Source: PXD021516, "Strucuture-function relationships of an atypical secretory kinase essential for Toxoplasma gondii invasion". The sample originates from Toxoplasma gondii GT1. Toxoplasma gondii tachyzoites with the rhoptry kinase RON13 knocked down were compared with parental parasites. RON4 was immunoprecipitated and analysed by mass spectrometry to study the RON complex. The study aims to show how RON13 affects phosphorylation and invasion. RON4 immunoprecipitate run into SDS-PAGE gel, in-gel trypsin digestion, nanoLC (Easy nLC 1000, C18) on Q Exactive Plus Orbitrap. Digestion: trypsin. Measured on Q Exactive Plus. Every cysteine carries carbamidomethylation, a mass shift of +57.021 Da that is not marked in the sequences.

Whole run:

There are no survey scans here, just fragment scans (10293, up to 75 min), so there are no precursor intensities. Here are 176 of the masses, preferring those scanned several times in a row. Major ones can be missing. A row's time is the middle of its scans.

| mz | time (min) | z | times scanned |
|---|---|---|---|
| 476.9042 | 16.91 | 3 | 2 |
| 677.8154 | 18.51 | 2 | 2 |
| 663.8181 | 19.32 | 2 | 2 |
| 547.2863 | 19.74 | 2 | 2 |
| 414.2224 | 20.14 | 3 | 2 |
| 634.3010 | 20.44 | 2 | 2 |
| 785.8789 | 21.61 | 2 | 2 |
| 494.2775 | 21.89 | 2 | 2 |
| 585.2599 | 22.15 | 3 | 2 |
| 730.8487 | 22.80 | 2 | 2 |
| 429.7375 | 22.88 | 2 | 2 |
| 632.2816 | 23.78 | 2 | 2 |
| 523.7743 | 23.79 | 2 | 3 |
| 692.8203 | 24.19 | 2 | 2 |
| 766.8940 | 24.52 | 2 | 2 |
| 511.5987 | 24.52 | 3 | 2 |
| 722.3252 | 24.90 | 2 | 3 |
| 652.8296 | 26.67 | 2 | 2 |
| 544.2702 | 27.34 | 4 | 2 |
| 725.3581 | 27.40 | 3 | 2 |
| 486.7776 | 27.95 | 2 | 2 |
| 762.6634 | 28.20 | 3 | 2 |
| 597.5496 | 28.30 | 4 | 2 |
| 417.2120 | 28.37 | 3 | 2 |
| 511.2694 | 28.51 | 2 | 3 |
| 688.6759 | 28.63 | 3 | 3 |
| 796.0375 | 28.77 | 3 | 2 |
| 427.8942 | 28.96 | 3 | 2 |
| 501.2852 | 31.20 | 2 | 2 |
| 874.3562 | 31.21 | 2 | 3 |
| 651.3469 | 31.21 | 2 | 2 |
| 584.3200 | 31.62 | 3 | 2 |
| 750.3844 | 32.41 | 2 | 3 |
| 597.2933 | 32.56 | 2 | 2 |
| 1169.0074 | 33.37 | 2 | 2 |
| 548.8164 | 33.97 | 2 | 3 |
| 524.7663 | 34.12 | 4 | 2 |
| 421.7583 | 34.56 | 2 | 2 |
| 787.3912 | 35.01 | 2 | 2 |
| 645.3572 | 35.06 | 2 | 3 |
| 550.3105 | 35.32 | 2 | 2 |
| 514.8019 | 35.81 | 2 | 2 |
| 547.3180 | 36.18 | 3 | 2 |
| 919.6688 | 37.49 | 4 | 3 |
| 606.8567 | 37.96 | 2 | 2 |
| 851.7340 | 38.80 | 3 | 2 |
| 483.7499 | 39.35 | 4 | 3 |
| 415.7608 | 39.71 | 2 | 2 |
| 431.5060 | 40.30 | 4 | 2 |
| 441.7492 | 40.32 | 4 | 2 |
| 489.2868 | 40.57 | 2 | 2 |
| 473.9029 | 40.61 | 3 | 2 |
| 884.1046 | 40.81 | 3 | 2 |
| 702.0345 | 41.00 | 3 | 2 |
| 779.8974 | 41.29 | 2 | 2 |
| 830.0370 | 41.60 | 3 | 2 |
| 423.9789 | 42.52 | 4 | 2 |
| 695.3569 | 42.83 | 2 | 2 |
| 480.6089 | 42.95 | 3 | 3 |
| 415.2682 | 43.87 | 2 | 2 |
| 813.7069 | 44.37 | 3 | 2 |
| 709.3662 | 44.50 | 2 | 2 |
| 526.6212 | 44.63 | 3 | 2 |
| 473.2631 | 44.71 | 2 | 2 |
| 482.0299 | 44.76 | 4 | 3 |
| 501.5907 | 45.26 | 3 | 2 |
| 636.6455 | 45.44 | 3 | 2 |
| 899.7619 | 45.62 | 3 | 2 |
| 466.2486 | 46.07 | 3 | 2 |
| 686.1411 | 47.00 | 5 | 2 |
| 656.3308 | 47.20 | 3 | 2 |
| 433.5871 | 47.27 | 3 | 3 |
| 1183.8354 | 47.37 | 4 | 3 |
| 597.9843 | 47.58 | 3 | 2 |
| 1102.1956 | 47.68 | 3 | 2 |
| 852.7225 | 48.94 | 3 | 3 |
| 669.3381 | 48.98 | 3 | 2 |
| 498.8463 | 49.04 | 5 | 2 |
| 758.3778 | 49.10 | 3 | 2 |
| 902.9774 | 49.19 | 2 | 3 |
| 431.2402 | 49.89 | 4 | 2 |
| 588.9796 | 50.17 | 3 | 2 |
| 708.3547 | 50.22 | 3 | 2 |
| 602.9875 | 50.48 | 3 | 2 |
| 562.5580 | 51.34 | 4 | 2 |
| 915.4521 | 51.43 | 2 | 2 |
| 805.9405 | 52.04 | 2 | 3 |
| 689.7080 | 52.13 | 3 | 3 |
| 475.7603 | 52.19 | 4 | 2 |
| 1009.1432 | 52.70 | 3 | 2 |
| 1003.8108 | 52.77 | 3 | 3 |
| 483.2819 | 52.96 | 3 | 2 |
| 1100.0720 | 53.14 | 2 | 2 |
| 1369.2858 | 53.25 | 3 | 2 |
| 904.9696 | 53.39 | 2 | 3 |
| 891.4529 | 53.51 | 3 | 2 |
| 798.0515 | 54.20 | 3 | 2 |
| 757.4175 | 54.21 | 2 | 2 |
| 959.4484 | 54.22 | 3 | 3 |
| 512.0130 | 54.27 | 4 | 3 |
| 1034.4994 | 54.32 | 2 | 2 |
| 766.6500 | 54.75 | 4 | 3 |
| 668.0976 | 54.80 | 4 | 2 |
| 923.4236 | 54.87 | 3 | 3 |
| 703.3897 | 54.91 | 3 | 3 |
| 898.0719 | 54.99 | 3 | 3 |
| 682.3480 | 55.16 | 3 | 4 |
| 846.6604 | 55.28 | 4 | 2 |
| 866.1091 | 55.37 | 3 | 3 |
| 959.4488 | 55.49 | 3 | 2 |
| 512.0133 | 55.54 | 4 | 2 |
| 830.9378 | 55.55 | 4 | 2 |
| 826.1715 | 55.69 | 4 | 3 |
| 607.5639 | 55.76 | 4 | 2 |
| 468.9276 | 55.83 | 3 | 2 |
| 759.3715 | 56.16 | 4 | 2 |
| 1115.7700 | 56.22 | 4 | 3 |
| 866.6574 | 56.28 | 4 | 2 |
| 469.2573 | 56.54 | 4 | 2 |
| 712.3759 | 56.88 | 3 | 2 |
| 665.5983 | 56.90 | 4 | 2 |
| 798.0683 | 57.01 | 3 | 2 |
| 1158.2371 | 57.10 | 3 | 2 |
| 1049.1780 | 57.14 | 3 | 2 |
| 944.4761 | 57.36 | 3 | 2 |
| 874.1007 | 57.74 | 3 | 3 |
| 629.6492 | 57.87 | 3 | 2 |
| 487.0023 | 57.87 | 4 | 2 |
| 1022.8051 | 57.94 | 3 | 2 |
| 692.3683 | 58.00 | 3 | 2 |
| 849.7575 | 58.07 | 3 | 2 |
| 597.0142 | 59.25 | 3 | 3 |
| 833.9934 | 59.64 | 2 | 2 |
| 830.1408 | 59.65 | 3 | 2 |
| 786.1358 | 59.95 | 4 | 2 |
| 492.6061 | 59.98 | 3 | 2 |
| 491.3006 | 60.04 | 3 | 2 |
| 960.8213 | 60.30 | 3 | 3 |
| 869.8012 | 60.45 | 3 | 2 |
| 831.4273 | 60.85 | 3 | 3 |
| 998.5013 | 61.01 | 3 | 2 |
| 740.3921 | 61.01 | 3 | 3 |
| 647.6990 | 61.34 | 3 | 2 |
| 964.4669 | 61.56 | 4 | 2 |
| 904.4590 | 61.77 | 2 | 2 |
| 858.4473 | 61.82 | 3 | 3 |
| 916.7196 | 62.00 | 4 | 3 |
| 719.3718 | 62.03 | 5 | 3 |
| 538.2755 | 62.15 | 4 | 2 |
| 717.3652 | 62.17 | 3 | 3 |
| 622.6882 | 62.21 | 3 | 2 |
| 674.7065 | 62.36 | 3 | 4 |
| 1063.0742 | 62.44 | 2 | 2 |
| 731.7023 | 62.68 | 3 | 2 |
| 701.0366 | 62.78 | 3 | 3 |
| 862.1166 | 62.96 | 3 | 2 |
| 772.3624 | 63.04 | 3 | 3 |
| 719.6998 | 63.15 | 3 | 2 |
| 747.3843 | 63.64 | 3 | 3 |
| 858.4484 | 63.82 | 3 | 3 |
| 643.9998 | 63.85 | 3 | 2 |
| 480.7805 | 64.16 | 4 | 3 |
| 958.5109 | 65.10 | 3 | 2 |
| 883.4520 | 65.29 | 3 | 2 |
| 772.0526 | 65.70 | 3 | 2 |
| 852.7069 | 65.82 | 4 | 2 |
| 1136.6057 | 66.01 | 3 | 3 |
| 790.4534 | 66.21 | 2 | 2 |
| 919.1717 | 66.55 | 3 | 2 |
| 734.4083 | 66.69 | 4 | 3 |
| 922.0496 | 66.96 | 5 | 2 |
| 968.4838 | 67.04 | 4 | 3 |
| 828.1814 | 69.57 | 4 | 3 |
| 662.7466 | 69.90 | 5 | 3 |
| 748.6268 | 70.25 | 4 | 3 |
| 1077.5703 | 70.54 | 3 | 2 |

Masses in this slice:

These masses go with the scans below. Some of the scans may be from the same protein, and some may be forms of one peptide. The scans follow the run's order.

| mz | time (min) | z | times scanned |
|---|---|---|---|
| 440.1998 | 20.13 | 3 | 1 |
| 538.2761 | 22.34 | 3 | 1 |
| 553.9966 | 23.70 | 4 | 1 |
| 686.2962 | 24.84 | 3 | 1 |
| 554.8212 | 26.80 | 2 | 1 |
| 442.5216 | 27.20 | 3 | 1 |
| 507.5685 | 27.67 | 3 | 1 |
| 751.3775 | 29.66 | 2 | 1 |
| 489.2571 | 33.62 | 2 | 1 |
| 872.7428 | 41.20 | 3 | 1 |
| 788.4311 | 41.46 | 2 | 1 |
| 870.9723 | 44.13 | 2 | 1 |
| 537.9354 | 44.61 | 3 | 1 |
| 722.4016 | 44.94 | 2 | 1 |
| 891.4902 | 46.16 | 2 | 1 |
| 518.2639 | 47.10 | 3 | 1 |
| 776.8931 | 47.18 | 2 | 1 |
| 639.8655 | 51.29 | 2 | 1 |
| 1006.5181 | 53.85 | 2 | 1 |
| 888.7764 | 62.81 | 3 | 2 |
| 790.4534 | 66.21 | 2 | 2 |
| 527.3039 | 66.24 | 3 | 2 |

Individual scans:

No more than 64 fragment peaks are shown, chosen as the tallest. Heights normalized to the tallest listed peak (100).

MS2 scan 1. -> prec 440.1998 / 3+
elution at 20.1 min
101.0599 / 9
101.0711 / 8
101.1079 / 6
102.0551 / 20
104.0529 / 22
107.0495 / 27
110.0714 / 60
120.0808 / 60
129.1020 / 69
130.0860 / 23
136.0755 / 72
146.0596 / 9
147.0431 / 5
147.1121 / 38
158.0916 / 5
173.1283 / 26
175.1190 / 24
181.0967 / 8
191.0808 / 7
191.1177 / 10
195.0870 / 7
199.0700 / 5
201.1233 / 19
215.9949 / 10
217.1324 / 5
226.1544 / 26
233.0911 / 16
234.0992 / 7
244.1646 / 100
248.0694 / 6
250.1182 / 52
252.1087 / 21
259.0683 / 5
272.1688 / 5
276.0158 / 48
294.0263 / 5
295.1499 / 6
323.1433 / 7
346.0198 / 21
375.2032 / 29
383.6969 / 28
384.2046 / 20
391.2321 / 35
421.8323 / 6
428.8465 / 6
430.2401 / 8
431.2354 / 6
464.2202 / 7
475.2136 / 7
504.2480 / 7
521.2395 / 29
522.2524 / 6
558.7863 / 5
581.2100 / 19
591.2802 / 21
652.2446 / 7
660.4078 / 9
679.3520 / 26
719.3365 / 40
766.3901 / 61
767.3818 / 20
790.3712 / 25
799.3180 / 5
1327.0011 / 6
ID: NYGGHAGASEMPK - near certain, 99%
Protein: Eukaryotic translation initiation factor 3 subunit L (TGGT1_273460, A0A125YVE2)
Explained peaks: 244.16 = y2; 136.08 = Y immonium; 129.10 = y1-H2O; 110.07 = H immonium; 250.12 = a2; 719.34 = y7; 147.11 = y1; 521.24 = y11(2+); 375.20 = y3; 226.15 = y2-H2O; 790.37 = y8; 130.09 = y1-NH3; 104.05 = M immonium; 591.28 = y5; 252.11 = GGH internal; 102.06 = E immonium; 323.14 = y6-NH3(2+); 195.09 = GH internal; 464.22 = y9(2+); 504.25 = y4; 101.11 = K immonium

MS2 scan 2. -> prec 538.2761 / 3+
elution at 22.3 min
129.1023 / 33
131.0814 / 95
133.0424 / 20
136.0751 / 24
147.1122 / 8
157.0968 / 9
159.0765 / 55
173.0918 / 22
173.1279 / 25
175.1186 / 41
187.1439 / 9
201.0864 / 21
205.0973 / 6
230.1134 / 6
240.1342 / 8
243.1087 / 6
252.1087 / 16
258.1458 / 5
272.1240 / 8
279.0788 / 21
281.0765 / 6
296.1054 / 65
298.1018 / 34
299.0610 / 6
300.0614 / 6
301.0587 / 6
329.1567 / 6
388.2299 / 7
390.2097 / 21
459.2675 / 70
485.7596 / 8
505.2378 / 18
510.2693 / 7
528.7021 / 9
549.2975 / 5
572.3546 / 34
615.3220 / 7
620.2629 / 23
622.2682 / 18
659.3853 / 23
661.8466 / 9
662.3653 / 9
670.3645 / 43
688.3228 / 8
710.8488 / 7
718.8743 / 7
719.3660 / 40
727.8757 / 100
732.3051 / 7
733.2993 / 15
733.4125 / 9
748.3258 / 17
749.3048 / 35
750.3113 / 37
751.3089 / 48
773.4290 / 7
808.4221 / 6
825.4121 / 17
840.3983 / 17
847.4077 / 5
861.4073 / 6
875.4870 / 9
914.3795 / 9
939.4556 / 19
ID: SADGRPAGQNSIANVR - near certain, 99%
Protein: Uncharacterized protein (TGGT1_250700, S7V0J5)
Explained peaks: 727.88 = y14(2+); 131.08 = a2; 459.27 = y4; 159.08 = b2; 670.36 = y13(2+); 175.12 = y1; 719.37 = y14-NH3(2+); 572.35 = y5; 659.39 = y6; 840.40 = b9; 661.85 = y13-NH3(2+); 388.23 = y3; 773.43 = y7; 710.85 = b15-H2O(2+); 718.87 = y14-H2O(2+); 329.16 = DGR internal; 243.11 = QN internal

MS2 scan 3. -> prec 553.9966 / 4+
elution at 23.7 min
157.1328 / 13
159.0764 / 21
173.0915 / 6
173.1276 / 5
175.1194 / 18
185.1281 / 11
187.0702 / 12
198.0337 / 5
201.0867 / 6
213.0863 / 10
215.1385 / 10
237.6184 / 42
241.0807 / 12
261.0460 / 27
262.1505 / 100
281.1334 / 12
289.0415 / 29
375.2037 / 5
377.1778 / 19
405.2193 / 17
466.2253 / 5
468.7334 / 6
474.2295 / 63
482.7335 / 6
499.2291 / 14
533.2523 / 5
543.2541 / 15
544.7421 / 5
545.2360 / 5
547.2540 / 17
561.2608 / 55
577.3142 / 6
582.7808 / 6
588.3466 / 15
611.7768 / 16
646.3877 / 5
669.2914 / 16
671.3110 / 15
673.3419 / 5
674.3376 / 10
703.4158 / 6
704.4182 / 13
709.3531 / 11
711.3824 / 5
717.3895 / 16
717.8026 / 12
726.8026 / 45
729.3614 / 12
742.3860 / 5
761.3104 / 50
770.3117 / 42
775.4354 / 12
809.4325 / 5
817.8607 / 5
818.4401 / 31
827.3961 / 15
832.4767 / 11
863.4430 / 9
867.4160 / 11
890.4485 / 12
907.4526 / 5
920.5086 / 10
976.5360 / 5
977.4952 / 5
ID: REEGAQVGHEEDDSLSPDSR - near certain, 99%
Protein: Eukaryotic translation initiation factor 3 subunit L (TGGT1_273460, A0A125YVE2)
Explained peaks: 262.15 = y2; 474.23 = y4; 561.26 = y5; 761.31 = b14-H2O(2+); 726.80 = b13(2+); 237.62 = y4(2+); 770.31 = b14(2+); 159.08 = EG-CO internal; 377.18 = y3; 175.12 = y1; 547.25 = b10(2+); 611.78 = b11(2+); 669.29 = b12(2+); 671.31 = b6; 827.40 = b8; 543.25 = b5; 281.13 = y5(2+); 187.07 = EG internal; 717.80 = b13-H2O(2+); 674.34 = y6; 213.09 = PD internal; 482.73 = b9(2+); 817.86 = b15-H2O(2+)

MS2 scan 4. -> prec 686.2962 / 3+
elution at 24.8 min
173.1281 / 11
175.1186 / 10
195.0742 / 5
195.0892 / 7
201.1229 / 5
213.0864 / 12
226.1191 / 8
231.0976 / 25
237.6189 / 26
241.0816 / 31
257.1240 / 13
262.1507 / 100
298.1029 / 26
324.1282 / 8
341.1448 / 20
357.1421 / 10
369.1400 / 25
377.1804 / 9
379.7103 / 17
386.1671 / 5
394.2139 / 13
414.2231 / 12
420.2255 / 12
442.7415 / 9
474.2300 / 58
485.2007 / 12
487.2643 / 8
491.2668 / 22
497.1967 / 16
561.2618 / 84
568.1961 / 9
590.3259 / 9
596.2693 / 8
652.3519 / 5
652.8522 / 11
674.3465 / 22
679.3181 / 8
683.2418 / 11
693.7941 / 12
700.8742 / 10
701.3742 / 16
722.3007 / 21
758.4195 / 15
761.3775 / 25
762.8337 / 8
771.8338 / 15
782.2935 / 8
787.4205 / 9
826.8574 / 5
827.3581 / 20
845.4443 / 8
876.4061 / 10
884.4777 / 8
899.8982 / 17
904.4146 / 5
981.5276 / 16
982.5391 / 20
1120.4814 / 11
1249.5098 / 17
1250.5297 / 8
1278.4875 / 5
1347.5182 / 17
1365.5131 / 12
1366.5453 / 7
Against scan 3, the neutral mass is about 156.09 Da lighter. The peaks in common include that scan's y1, y2, y3, y4, y4(2+), y5 and y6.
ID: EEGAQVGHEEDDSLSPDSR - near certain, 99%
Protein: Eukaryotic translation initiation factor 3 subunit L (TGGT1_273460, A0A125YVE2)
Explained peaks: 262.15 = y2; 561.26 = y5; 474.23 = y4; 241.08 = b2-H2O; 298.10 = b3-H2O; 237.62 = y4(2+); 231.10 = a2; 761.38 = y7; 369.14 = b4-H2O; 674.35 = y6; 722.30 = y13(2+); 827.36 = y15-NH3(2+); 899.90 = y17(2+); 1249.51 = y11; 497.20 = b5-H2O; 771.83 = y14(2+); 257.12 = GAQ internal; 1365.51 = b13-H2O; 693.79 = y12(2+); 213.09 = PD internal; 173.13 = SL-CO internal; 1120.48 = y10; 876.41 = y8; 175.12 = y1; 377.18 = y3; 324.13 = GHE internal; 596.27 = b6-H2O; 762.83 = y14-H2O(2+); 195.09 = GH internal; 386.17 = EGAQ internal; 826.86 = y15-H2O(2+); 1278.49 = b12-H2O; 201.12 = SL internal

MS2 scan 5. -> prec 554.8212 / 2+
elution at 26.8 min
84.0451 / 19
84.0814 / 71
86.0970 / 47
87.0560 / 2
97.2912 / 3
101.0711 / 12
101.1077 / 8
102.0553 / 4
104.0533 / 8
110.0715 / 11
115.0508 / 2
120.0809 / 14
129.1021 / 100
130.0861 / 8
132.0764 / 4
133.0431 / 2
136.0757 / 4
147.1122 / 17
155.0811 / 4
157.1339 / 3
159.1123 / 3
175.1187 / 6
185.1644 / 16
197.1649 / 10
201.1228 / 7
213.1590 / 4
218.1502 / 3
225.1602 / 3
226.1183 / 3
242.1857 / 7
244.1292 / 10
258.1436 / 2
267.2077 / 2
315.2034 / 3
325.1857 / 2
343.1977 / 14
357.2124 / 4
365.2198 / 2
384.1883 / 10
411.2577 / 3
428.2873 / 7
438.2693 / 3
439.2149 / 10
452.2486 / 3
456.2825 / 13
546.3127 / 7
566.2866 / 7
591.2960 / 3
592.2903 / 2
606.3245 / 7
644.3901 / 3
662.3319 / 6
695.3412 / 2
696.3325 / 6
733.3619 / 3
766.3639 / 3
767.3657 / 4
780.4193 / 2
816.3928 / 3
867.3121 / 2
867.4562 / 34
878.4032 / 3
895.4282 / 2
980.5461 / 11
ID: KISTINSFAK - near certain, 99%
Protein: Eukaryotic translation initiation factor 3 subunit L (TGGT1_273460, A0A125YVE2)
Explained peaks: 129.10 = y1-H2O; 84.08 = K-NH3 immonium; 86.10 = L/I immonium; 867.46 = y8; 147.11 = y1; 120.08 = F immonium; 980.55 = y9; 130.09 = y1-NH3; 101.11 = a1; 201.12 = y2-NH3; 242.19 = b2; 566.29 = y5; 546.31 = precursor-NH3(2+); 218.15 = y2; 452.25 = y4; 225.16 = b2-NH3; 87.06 = N immonium; 780.42 = y7; 365.22 = y3

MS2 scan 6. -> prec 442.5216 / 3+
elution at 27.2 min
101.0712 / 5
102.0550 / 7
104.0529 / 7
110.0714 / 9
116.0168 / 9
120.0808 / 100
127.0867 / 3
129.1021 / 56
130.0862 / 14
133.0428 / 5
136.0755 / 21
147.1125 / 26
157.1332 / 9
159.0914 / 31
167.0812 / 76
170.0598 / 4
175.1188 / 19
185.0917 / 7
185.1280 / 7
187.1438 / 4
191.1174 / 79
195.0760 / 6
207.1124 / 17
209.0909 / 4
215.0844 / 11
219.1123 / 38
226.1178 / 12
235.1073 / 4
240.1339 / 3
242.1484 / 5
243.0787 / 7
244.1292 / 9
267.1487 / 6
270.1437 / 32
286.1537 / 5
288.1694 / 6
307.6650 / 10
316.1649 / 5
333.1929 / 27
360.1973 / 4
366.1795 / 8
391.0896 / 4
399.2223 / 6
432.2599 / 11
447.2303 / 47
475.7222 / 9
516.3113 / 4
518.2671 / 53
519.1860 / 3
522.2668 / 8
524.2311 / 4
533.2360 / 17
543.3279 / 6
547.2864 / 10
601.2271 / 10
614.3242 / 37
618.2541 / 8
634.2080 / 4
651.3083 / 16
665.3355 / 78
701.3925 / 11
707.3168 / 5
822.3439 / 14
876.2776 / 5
ID: EMDKDCDVWK - near certain, 99%
Protein: Eukaryotic translation initiation factor 3 subunit L (TGGT1_273460, A0A125YVE2)
Explained peaks: 129.10 = y1-H2O; 159.09 = W immonium; 333.19 = y2; 147.11 = y1; 533.24 = y8(2+); 130.09 = y1-NH3; 822.34 = y6; 432.26 = y3; 547.29 = y4; 601.23 = b5-H2O; 475.72 = y7(2+); 102.06 = a1; 243.08 = b2-H2O; 104.05 = M immonium; 876.28 = b7-H2O; 316.16 = y2-NH3; 133.04 = C(cam) immonium; 707.32 = y5; 524.23 = y8-H2O(2+)

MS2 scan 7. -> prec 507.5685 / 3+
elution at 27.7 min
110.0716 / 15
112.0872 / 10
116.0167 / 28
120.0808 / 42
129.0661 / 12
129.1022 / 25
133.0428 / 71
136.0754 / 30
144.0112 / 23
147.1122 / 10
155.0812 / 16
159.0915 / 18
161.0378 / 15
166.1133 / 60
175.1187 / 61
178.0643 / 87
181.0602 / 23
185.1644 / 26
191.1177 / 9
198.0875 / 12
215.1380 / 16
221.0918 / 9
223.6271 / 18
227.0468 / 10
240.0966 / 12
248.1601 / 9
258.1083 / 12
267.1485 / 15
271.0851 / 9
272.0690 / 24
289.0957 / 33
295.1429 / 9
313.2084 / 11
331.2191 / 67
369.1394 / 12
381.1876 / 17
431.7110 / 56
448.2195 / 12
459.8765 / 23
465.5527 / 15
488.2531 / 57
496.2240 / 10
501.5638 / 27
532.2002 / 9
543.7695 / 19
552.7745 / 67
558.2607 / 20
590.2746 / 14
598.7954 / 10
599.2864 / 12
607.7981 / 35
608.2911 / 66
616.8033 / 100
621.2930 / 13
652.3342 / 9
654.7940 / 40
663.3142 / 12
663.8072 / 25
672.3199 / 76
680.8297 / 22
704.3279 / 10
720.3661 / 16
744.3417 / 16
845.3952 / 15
ID: CQQEITWEDRR - near certain, 99%
Protein: Eukaryotic translation initiation factor 3 subunit L (TGGT1_273460, A0A125YVE2)
Explained peaks: 616.80 = y9(2+); 672.32 = y10-NH3(2+); 133.04 = a1; 331.22 = y2; 552.77 = y8(2+); 608.29 = y9-NH3(2+); 175.12 = y1; 166.11 = y2(2+); 488.25 = y7(2+); 431.71 = y6(2+); 607.80 = y9-H2O(2+); 289.10 = b2; 501.56 = precursor-H2O(3+); 272.07 = b2-NH3; 680.83 = y10(2+); 558.26 = y4-NH3; 543.77 = y8-H2O(2+); 159.09 = W immonium; 223.63 = y3(2+); 381.19 = y5(2+); 215.14 = IT internal; 744.34 = y5-NH3; 845.40 = y6-NH3; 240.10 = QE-H2O internal; 258.11 = QE internal; 313.21 = y2-H2O; 112.09 = R-NH3 immonium; 271.09 = b2-H2O; 532.20 = TWED internal

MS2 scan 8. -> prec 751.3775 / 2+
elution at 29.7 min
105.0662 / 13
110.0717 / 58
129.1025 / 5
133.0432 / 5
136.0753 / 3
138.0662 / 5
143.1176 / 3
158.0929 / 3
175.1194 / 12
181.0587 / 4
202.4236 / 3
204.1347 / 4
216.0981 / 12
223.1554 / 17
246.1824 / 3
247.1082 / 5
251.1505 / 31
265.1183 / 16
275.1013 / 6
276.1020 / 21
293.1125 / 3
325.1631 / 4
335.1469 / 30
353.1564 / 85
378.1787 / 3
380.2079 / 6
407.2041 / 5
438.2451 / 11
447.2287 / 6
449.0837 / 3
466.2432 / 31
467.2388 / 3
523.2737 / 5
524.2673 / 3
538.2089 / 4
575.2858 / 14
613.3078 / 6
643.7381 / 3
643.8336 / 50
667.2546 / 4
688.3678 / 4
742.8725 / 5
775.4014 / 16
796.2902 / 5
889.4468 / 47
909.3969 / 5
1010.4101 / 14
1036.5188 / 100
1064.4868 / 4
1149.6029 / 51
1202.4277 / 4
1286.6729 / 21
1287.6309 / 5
ID: SQHLFNSIQNSAR - near certain, 99%
Protein: Eukaryotic translation initiation factor 3 subunit L (TGGT1_273460, A0A125YVE2)
Explained peaks: 1036.52 = y9; 353.16 = b3; 110.07 = H immonium; 1149.60 = y10; 643.83 = y11(2+); 889.45 = y8; 251.15 = HL internal; 466.24 = b4; 335.15 = b3-H2O; 1286.67 = y11; 223.16 = HL-CO internal; 775.40 = y7; 575.29 = y5; 175.12 = y1; 216.10 = b2; 438.25 = a4; 613.31 = b5; 447.23 = y4; 742.87 = precursor-NH3(2+); 688.37 = y6; 325.16 = a3; 158.09 = y1-NH3
Apparently also in the isolation window: EYEATLEECCAK (2+, m/z 751.81): 293.11 = b2; 378.18 = y3; 538.21 = y4; 667.25 = y5; 796.29 = y6

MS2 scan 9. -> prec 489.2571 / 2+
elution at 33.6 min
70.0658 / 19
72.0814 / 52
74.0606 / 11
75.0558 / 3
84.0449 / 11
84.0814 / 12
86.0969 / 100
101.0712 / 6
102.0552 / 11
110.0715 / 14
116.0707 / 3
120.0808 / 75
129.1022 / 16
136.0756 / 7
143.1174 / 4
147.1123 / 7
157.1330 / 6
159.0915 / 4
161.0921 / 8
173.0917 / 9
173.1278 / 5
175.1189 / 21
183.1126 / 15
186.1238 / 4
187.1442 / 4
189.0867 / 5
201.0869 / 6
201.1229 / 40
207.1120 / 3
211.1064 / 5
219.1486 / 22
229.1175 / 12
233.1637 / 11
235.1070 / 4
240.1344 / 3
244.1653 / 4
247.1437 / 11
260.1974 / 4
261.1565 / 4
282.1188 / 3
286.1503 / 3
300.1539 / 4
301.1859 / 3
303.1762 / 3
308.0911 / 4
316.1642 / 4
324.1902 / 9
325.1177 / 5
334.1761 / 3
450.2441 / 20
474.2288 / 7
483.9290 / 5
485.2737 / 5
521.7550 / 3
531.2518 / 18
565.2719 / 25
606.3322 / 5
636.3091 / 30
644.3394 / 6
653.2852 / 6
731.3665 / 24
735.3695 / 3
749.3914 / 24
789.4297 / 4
ID: VFSLGPSDR - near certain, 99%
Protein: Toxoplasma gondii family A protein (TGGT1_278390, S7UZS7)
Explained peaks: 86.10 = L/I immonium; 120.08 = F immonium; 72.08 = V immonium; 201.12 = SL internal; 731.37 = y7; 219.15 = a2; 175.12 = y1; 70.07 = P immonium; 531.25 = y5; 183.11 = SL-H2O internal; 247.14 = b2; 474.23 = y4; 644.34 = y6; 173.13 = SL-CO internal; 316.16 = b3-H2O; 235.11 = FS internal; 207.11 = FS-CO internal; 334.18 = b3

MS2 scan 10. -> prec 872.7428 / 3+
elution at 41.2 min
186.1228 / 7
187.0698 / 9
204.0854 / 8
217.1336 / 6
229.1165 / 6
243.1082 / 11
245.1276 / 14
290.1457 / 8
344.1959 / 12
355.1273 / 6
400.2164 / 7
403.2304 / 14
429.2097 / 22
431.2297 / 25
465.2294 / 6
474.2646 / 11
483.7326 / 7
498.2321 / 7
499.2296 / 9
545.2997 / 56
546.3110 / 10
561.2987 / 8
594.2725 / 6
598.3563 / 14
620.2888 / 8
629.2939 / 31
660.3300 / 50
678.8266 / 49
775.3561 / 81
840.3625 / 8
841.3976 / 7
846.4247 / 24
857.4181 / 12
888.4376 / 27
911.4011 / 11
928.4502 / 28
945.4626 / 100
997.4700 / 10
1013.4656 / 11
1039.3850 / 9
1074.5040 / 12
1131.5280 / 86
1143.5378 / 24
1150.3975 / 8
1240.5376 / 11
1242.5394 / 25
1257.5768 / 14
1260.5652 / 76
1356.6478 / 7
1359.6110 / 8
ID: FPVSPSNQASQNVEGEGLDDAALDR - near certain, 98%
Protein: Eukaryotic translation initiation factor 3 subunit L (TGGT1_273460, A0A125YVE2)
Explained peaks: 945.46 = y9; 1131.53 = y11; 775.36 = y7; 1260.57 = y12; 545.30 = y5; 660.33 = y6; 928.45 = b9; 888.44 = y8; 431.23 = b4; 1143.54 = b11; 429.21 = SQNV internal; 245.13 = b2; 1257.58 = b12; 403.23 = y3; 857.42 = b8; 1074.50 = y10; 344.20 = b3; 243.11 = NQ internal; 474.26 = y4; 997.47 = b10-H2O; 187.07 = EG internal; 290.15 = y2; 1356.65 = b13; 498.23 = PSNQA internal; 229.12 = VE internal; 217.13 = a2

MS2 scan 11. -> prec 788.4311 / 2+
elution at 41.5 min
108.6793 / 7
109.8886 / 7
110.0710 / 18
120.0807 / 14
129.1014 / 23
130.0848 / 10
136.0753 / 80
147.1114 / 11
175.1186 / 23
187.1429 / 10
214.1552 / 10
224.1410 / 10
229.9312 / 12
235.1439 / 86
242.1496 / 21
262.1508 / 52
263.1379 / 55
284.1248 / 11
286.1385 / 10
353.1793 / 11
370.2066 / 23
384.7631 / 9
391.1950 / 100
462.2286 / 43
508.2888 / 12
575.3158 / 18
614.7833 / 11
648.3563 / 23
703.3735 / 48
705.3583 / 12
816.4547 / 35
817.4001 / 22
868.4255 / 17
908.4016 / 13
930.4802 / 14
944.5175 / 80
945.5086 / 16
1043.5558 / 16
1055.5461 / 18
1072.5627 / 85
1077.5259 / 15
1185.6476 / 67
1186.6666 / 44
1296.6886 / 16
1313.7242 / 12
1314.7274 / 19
ID: YVQLQQLQLAESR - near certain, 99%
Protein: Uncharacterized protein (TGGT1_250700, S7V0J5)
Explained peaks: 391.20 = b3; 235.14 = a2; 1072.56 = y9; 944.52 = y8; 136.08 = Y immonium; 1185.65 = b10; 263.14 = b2; 262.15 = y2; 703.37 = y6; 462.23 = y4; 816.45 = y7; 648.36 = y11-H2O(2+); 370.21 = QLQ internal; 175.12 = y1; 242.15 = QL internal; 1314.73 = b11; 575.32 = y5; 1055.55 = y9-NH3; 1296.69 = b11-H2O; 1313.72 = y11; 214.16 = QL-CO internal

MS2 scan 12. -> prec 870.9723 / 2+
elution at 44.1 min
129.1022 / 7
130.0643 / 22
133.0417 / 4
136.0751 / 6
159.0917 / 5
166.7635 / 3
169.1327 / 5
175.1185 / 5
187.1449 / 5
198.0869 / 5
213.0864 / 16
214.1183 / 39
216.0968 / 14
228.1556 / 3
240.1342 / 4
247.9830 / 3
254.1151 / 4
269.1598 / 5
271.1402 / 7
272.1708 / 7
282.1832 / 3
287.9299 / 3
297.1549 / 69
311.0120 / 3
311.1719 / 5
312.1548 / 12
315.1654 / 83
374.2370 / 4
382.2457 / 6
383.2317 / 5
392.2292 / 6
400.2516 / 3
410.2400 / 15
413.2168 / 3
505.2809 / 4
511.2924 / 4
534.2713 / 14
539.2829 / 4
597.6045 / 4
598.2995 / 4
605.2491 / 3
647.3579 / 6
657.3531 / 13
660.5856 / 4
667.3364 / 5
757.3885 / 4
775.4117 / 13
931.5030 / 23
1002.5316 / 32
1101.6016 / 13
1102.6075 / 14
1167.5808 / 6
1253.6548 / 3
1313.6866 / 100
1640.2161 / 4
ID: VNTLPDVAGVQLCGAVK - near certain, 99%
Protein: Glycerol-3-phosphate dehydrogenase [NAD(+)] (TGGT1_307570, S7UGS8)
Explained peaks: 1313.69 = y13; 315.17 = b3; 297.15 = b3-H2O; 214.12 = b2; 1002.53 = y10; 931.50 = y9; 213.09 = PD internal; 410.24 = b4-H2O; 534.27 = y5; 1102.61 = y11 M+1; 216.10 = NT internal; 657.35 = y13(2+); 775.41 = y7; 1101.60 = y11; 312.15 = PDV internal; 129.10 = y1-H2O; 647.36 = y6; 198.09 = NT-H2O internal; 133.04 = C(cam) immonium; 374.24 = y4; 539.28 = PDVAGV internal

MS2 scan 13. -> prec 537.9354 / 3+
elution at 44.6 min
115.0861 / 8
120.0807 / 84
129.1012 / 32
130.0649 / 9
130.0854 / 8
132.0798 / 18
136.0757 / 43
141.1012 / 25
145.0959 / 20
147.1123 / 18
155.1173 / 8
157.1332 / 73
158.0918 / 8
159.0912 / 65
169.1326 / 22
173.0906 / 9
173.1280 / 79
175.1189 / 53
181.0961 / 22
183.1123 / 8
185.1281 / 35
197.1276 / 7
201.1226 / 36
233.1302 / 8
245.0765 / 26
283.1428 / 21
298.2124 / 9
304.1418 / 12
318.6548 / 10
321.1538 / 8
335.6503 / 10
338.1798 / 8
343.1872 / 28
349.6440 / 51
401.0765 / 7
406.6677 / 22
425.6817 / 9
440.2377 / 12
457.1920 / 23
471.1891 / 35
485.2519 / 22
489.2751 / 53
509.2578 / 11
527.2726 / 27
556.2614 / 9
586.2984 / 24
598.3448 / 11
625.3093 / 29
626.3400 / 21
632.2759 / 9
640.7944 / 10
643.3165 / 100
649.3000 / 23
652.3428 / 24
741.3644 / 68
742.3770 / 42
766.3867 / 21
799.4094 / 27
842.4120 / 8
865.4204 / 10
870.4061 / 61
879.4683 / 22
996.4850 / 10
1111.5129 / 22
ID: RWPSVDEVGTFYR - near certain, 99%
Protein: Eukaryotic translation initiation factor 3 subunit L (TGGT1_273460, A0A125YVE2)
Explained peaks: 643.32 = y5; 120.08 = F immonium; 741.36 = b6; 159.09 = W immonium; 870.41 = b7; 175.12 = y1; 136.08 = Y immonium; 742.38 = y6; 625.31 = y5-H2O; 343.19 = b2; 527.27 = b4; 245.08 = DE internal; 586.30 = y4; 485.25 = y3; 626.34 = b5; 440.24 = b3; 598.34 = a5; 509.26 = b4-H2O; 338.18 = y2; 842.41 = a7; 158.09 = y1-NH3; 321.15 = y2-NH3

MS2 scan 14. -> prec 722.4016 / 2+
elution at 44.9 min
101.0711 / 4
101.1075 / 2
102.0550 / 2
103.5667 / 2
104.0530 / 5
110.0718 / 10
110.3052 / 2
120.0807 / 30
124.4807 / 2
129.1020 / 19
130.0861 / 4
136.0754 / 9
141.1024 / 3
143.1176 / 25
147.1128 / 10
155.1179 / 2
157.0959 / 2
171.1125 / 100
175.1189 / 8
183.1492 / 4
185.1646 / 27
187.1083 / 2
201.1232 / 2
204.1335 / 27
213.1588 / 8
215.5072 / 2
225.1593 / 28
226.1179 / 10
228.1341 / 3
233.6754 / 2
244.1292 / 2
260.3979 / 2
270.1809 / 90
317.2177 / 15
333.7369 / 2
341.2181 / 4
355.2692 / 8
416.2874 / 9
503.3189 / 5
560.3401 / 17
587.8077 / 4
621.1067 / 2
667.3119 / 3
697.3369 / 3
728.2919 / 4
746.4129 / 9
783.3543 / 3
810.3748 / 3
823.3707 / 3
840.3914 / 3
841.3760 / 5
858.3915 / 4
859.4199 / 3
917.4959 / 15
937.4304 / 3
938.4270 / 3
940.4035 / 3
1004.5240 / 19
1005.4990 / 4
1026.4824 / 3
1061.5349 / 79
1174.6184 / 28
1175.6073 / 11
ID: VAVIGSGNWGSVIGK - near certain, 99%
Protein: Glycerol-3-phosphate dehydrogenase [NAD(+)] (TGGT1_307570, S7UGS8)
Explained peaks: 171.11 = b2; 270.18 = b3; 1061.53 = y11; 1174.62 = y12; 185.16 = VI-CO internal; 204.13 = y2; 143.12 = a2; 1004.52 = y10; 129.10 = y1-H2O; 560.34 = y6; 317.22 = y3; 226.12 = GSV-H2O internal; 147.11 = y1; 746.41 = y7; 416.29 = y4; 213.16 = VI internal; 503.32 = y5; 587.81 = y12(2+); 341.22 = AVIG internal; 130.09 = y1-NH3; 187.11 = y2-NH3; 244.13 = GSV internal; 101.11 = K immonium

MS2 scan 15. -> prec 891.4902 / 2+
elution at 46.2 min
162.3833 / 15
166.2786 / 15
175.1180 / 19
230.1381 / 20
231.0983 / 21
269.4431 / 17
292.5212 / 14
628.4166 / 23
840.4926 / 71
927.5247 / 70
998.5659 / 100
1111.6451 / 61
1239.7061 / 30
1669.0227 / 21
ID: TEAGALQLASPDVQIIR - near certain, 99%
Protein: Ribosomal RNA-processing protein 44 (TGGT1_261050, S7UYS7)
Explained peaks: 998.57 = y9; 840.49 = y7; 927.52 = y8; 1111.65 = y10; 1239.71 = y11; 628.42 = y5; 231.10 = b2; 175.12 = y1

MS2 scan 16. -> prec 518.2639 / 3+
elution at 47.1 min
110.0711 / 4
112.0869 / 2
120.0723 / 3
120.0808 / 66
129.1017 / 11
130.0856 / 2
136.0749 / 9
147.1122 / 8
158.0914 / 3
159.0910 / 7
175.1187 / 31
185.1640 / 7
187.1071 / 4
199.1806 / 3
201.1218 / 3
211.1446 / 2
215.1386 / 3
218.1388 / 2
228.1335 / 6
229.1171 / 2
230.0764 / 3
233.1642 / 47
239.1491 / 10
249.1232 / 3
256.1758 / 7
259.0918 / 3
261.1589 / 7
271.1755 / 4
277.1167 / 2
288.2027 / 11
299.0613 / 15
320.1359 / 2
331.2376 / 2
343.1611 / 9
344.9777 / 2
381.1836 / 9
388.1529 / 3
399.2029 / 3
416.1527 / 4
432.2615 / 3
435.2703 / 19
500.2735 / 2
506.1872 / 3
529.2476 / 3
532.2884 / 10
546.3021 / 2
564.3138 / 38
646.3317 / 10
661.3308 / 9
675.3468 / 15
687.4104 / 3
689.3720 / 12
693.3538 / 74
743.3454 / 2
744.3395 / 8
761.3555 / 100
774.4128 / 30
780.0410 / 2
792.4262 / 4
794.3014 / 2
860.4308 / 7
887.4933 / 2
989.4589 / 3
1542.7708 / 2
ID: VRFENDVEEFLR - near certain, 99%
Protein: Eukaryotic translation initiation factor 3 subunit L (TGGT1_273460, A0A125YVE2)
Explained peaks: 761.36 = b6; 693.35 = y5; 120.08 = b2-NH3(2+); 233.16 = FL-CO internal; 564.31 = y4; 175.12 = y1; 774.41 = y6-H2O; 435.27 = y3; 675.35 = y5-H2O; 288.20 = y2; 532.29 = b4; 239.15 = b2-NH3; 646.33 = b5; 381.18 = b6(2+); 744.34 = b6-NH3; 860.43 = b7; 261.16 = FL internal; 256.18 = b2; 792.43 = y6; 271.18 = y2-NH3; 201.12 = VE-CO internal; 249.12 = FE-CO internal; 259.09 = EE internal; 158.09 = y1-NH3; 230.08 = ND internal; 989.46 = b8; 506.19 = FEND internal; 229.12 = VE internal; 277.12 = FE internal; 112.09 = R-NH3 immonium; 546.30 = y4-H2O; 743.35 = b6-H2O; 218.14 = y3(2+)

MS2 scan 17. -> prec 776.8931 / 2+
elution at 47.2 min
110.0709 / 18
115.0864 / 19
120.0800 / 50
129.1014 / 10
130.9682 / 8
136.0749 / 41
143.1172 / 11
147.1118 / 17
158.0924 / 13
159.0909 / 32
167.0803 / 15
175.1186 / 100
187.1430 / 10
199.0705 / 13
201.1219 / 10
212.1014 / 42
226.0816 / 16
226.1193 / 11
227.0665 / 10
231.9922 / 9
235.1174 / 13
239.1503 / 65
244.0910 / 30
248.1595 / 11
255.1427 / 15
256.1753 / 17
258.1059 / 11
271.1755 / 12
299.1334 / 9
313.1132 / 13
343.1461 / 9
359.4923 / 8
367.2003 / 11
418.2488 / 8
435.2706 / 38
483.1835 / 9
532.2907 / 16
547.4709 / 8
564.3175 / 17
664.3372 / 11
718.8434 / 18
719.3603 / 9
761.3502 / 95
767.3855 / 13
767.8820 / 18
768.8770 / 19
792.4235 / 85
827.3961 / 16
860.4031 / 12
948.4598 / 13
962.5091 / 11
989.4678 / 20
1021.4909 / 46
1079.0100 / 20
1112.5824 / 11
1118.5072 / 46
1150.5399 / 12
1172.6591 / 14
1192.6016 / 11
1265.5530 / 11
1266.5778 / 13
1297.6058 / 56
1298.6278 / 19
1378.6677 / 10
Same neutral mass as scan 16, at another charge and at about the same time. Recurring here: that scan's b2, b4, b6, b8, y1, y3, y4 and y6.
ID: VRFENDVEEFLR - near certain, 99%
Protein: Eukaryotic translation initiation factor 3 subunit L (TGGT1_273460, A0A125YVE2)
Explained peaks: 175.12 = y1; 761.35 = b6; 792.42 = y6; 239.15 = b2-NH3; 1297.61 = y10; 120.08 = F immonium; 1021.49 = y8; 1118.51 = b9; 435.27 = y3; 244.09 = EN internal; 989.47 = b8; 767.88 = precursor-H2O(2+); 718.84 = y11-NH3(2+); 564.32 = y4; 256.18 = b2; 226.08 = EN-H2O internal; 532.29 = b4; 158.09 = y1-NH3; 1150.54 = y9; 271.18 = y2-NH3; 1378.67 = b11; 418.25 = y3-NH3

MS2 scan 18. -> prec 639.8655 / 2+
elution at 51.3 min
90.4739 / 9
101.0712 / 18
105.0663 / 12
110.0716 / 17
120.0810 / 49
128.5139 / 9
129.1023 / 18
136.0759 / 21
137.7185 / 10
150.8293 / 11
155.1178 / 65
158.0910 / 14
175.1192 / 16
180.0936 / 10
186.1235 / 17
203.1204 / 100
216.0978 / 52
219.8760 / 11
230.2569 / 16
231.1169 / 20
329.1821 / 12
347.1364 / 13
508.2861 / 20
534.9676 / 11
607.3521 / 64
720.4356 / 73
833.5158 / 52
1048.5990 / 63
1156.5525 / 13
ID: VMSQLLVFVSR - near certain, 99%
Protein: Eukaryotic translation initiation factor 3 subunit L (TGGT1_273460, A0A125YVE2)
Explained peaks: 203.12 = a2; 720.44 = y6; 607.35 = y5; 1048.60 = y9; 216.10 = SQ internal; 833.52 = y7; 120.08 = F immonium; 508.29 = y4; 231.12 = b2; 101.07 = Q immonium; 175.12 = y1; 158.09 = y1-NH3; 347.14 = MSQ internal; 329.18 = SQL internal

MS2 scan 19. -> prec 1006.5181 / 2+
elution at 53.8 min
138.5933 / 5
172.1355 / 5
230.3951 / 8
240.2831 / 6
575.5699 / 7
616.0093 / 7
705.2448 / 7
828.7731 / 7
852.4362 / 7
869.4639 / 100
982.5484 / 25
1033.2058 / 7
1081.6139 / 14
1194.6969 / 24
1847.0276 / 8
ID: TAEECNILVLPPLMANAR - very likely, 90%
Protein: Glycerol-3-phosphate dehydrogenase [NAD(+)] (TGGT1_307570, S7UGS8)
Explained peaks: 869.46 = y8; 982.55 = y9; 1194.70 = y11; 1081.61 = y10; 852.44 = y8-NH3; 705.24 = b6

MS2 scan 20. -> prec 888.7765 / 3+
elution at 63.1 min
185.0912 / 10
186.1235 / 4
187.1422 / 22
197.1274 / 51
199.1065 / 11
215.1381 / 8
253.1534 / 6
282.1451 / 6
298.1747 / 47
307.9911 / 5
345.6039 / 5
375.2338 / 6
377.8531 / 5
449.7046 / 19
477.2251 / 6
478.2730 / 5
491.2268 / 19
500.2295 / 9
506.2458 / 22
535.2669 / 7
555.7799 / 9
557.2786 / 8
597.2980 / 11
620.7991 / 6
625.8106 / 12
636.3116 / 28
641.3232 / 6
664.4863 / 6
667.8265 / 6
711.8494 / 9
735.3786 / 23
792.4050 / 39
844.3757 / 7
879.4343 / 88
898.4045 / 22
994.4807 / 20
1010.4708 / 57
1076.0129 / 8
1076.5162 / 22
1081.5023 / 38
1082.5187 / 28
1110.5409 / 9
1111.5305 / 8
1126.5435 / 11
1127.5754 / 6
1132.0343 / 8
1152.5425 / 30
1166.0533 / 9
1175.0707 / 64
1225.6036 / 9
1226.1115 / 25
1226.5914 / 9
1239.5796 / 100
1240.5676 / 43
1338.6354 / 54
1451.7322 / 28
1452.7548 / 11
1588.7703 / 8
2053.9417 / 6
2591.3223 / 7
ID: LTTPTYGDLNHLVSAAMSGVTCSLR - near certain, 99%
Protein: a variant or close relative of Tubulin beta chain (P10878)
Explained peaks: 1239.58 = y12; 879.43 = y8; 1175.07 = y22(2+); 1010.47 = y9; 1338.64 = y13; 197.13 = b2-H2O; 298.17 = b3-H2O; 792.41 = y7; 1081.50 = y10; 1152.54 = y11; 636.31 = y5; 1451.73 = y14; 1226.11 = y23(2+) M+1; 735.38 = y6; 1076.52 = b10; 187.14 = a2; 994.48 = y19(2+); 1126.54 = y21(2+); 199.11 = TP internal; 1166.05 = y22-H2O(2+); 1225.60 = y23(2+); 1588.77 = y15; 1076.01 = y20(2+); 215.14 = b2; 535.27 = y4; 375.23 = y3; 478.27 = LNHL internal

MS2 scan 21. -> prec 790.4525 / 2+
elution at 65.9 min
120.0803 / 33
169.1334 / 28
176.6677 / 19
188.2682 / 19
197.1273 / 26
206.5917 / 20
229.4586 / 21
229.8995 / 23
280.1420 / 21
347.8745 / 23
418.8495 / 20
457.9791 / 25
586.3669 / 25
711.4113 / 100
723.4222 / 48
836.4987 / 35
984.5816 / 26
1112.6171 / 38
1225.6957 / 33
ID: ASPVLEFLHALVQR - very likely, 90%
Protein: Eukaryotic translation initiation factor 3 subunit L (TGGT1_273460, A0A125YVE2)
Explained peaks: 711.41 = y12(2+); 723.42 = y6; 1112.62 = y9; 836.50 = y7; 1225.70 = y10; 120.08 = F immonium; 169.13 = PV-CO internal; 197.13 = PV internal; 586.37 = y5

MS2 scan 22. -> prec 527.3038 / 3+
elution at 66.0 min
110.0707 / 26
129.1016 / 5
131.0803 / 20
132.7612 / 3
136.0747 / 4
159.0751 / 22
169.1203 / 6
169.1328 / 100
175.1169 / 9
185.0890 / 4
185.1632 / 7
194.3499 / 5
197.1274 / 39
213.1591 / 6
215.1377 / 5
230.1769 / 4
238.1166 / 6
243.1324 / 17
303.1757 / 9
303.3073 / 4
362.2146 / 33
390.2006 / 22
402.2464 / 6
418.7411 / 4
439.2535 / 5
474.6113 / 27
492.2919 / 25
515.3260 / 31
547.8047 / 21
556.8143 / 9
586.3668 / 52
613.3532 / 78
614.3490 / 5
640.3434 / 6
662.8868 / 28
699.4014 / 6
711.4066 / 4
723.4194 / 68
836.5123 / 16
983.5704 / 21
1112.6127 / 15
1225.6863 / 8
The same neutral mass as scan 21, at another charge and at about the same time. Shared peaks include scan 21's y5, y6, y7, y9, y10 and y12(2+).
ID: ASPVLEFLHALVQR - near certain, 99%
Protein: Eukaryotic translation initiation factor 3 subunit L (TGGT1_273460, A0A125YVE2)
Explained peaks: 169.13 = PV-CO internal; 613.35 = y10(2+); 723.42 = y6; 586.37 = y5; 197.13 = PV internal; 362.21 = y6(2+); 515.33 = y4; 662.89 = y11(2+); 474.61 = y12(3+); 110.07 = H immonium; 492.29 = y8(2+); 390.20 = LEF internal; 159.08 = b2; 547.80 = y9-H2O(2+); 983.57 = y8; 131.08 = a2; 243.13 = LE internal; 836.51 = y7; 1112.61 = y9; 556.81 = y9(2+); 175.12 = y1; 303.18 = y2; 1225.69 = y10; 185.16 = VL-CO internal; 402.25 = y3; 238.12 = b3-H2O; 213.16 = VL internal; 699.40 = PVLEFL internal; 215.14 = LE-CO internal; 439.25 = PVLE internal; 185.09 = SP internal; 711.41 = y12(2+)

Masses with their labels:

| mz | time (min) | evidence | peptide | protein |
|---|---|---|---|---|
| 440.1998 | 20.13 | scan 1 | NYGGHAGASEMPK | Eukaryotic translation initiation factor 3 subunit L (A0A125YVE2) |
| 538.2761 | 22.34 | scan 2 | SADGRPAGQNSIANVR | Uncharacterized protein (S7V0J5) |
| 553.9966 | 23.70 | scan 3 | REEGAQVGHEEDDSLSPDSR | Eukaryotic translation initiation factor 3 subunit L (A0A125YVE2) |
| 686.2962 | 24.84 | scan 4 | EEGAQVGHEEDDSLSPDSR | Eukaryotic translation initiation factor 3 subunit L (A0A125YVE2) |
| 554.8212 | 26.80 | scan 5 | KISTINSFAK | Eukaryotic translation initiation factor 3 subunit L (A0A125YVE2) |
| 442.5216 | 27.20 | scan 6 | EMDKDCDVWK | Eukaryotic translation initiation factor 3 subunit L (A0A125YVE2) |
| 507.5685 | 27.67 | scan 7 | CQQEITWEDRR | Eukaryotic translation initiation factor 3 subunit L (A0A125YVE2) |
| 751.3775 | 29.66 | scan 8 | SQHLFNSIQNSAR | Eukaryotic translation initiation factor 3 subunit L (A0A125YVE2) |
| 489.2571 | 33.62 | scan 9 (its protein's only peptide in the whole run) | VFSLGPSDR | Toxoplasma gondii family A protein (S7UZS7) (rests on one peptide) |
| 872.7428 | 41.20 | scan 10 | FPVSPSNQASQNVEGEGLDDAALDR | Eukaryotic translation initiation factor 3 subunit L (A0A125YVE2) |
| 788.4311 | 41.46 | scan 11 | YVQLQQLQLAESR | Uncharacterized protein (S7V0J5) |
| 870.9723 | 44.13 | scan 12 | VNTLPDVAGVQLCGAVK | Glycerol-3-phosphate dehydrogenase [NAD(+)] (S7UGS8) |
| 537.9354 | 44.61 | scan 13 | RWPSVDEVGTFYR | Eukaryotic translation initiation factor 3 subunit L (A0A125YVE2) |
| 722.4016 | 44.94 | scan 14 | VAVIGSGNWGSVIGK | Glycerol-3-phosphate dehydrogenase [NAD(+)] (S7UGS8) |
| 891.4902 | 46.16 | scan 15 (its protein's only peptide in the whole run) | TEAGALQLASPDVQIIR | Ribosomal RNA-processing protein 44 (S7UYS7) (rests on one peptide) |
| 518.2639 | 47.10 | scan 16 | VRFENDVEEFLR | Eukaryotic translation initiation factor 3 subunit L (A0A125YVE2) |
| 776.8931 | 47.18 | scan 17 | VRFENDVEEFLR | Eukaryotic translation initiation factor 3 subunit L (A0A125YVE2) |
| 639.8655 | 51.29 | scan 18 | VMSQLLVFVSR | Eukaryotic translation initiation factor 3 subunit L (A0A125YVE2) |
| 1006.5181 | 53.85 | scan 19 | TAEECNILVLPPLMANAR | Glycerol-3-phosphate dehydrogenase [NAD(+)] (S7UGS8) |
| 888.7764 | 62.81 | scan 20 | LTTPTYGDLNHLVSAAMSGVTCSLR | a variant or close relative of Tubulin beta chain (P10878) |
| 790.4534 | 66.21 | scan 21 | ASPVLEFLHALVQR | Eukaryotic translation initiation factor 3 subunit L (A0A125YVE2) |
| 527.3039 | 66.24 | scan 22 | ASPVLEFLHALVQR | Eukaryotic translation initiation factor 3 subunit L (A0A125YVE2) |

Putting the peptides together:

- Scans 1, 3, 4, 5, 6, 7, 8, 10, 13, 16, 17, 18, 21 and 22: 12 peptides of Eukaryotic translation initiation factor 3 subunit L (TGGT1_273460, A0A125YVE2). These scans cover residues 18-62, 68-79, 113-125, 150-160, 234-257, 351-361, 477-486, 577-589 and 620-632 of its 639 residues.
- Scans 2 and 11: 2 peptides of Uncharacterized protein (TGGT1_250700, S7V0J5). These scans cover residues 1146-1158 and 1251-1266 of its 1509 residues.
- Scans 12, 14 and 19: 3 peptides of Glycerol-3-phosphate dehydrogenase [NAD(+)] (TGGT1_307570, S7UGS8). These scans cover residues 473-487, 660-676 and 825-842 of its 846 residues.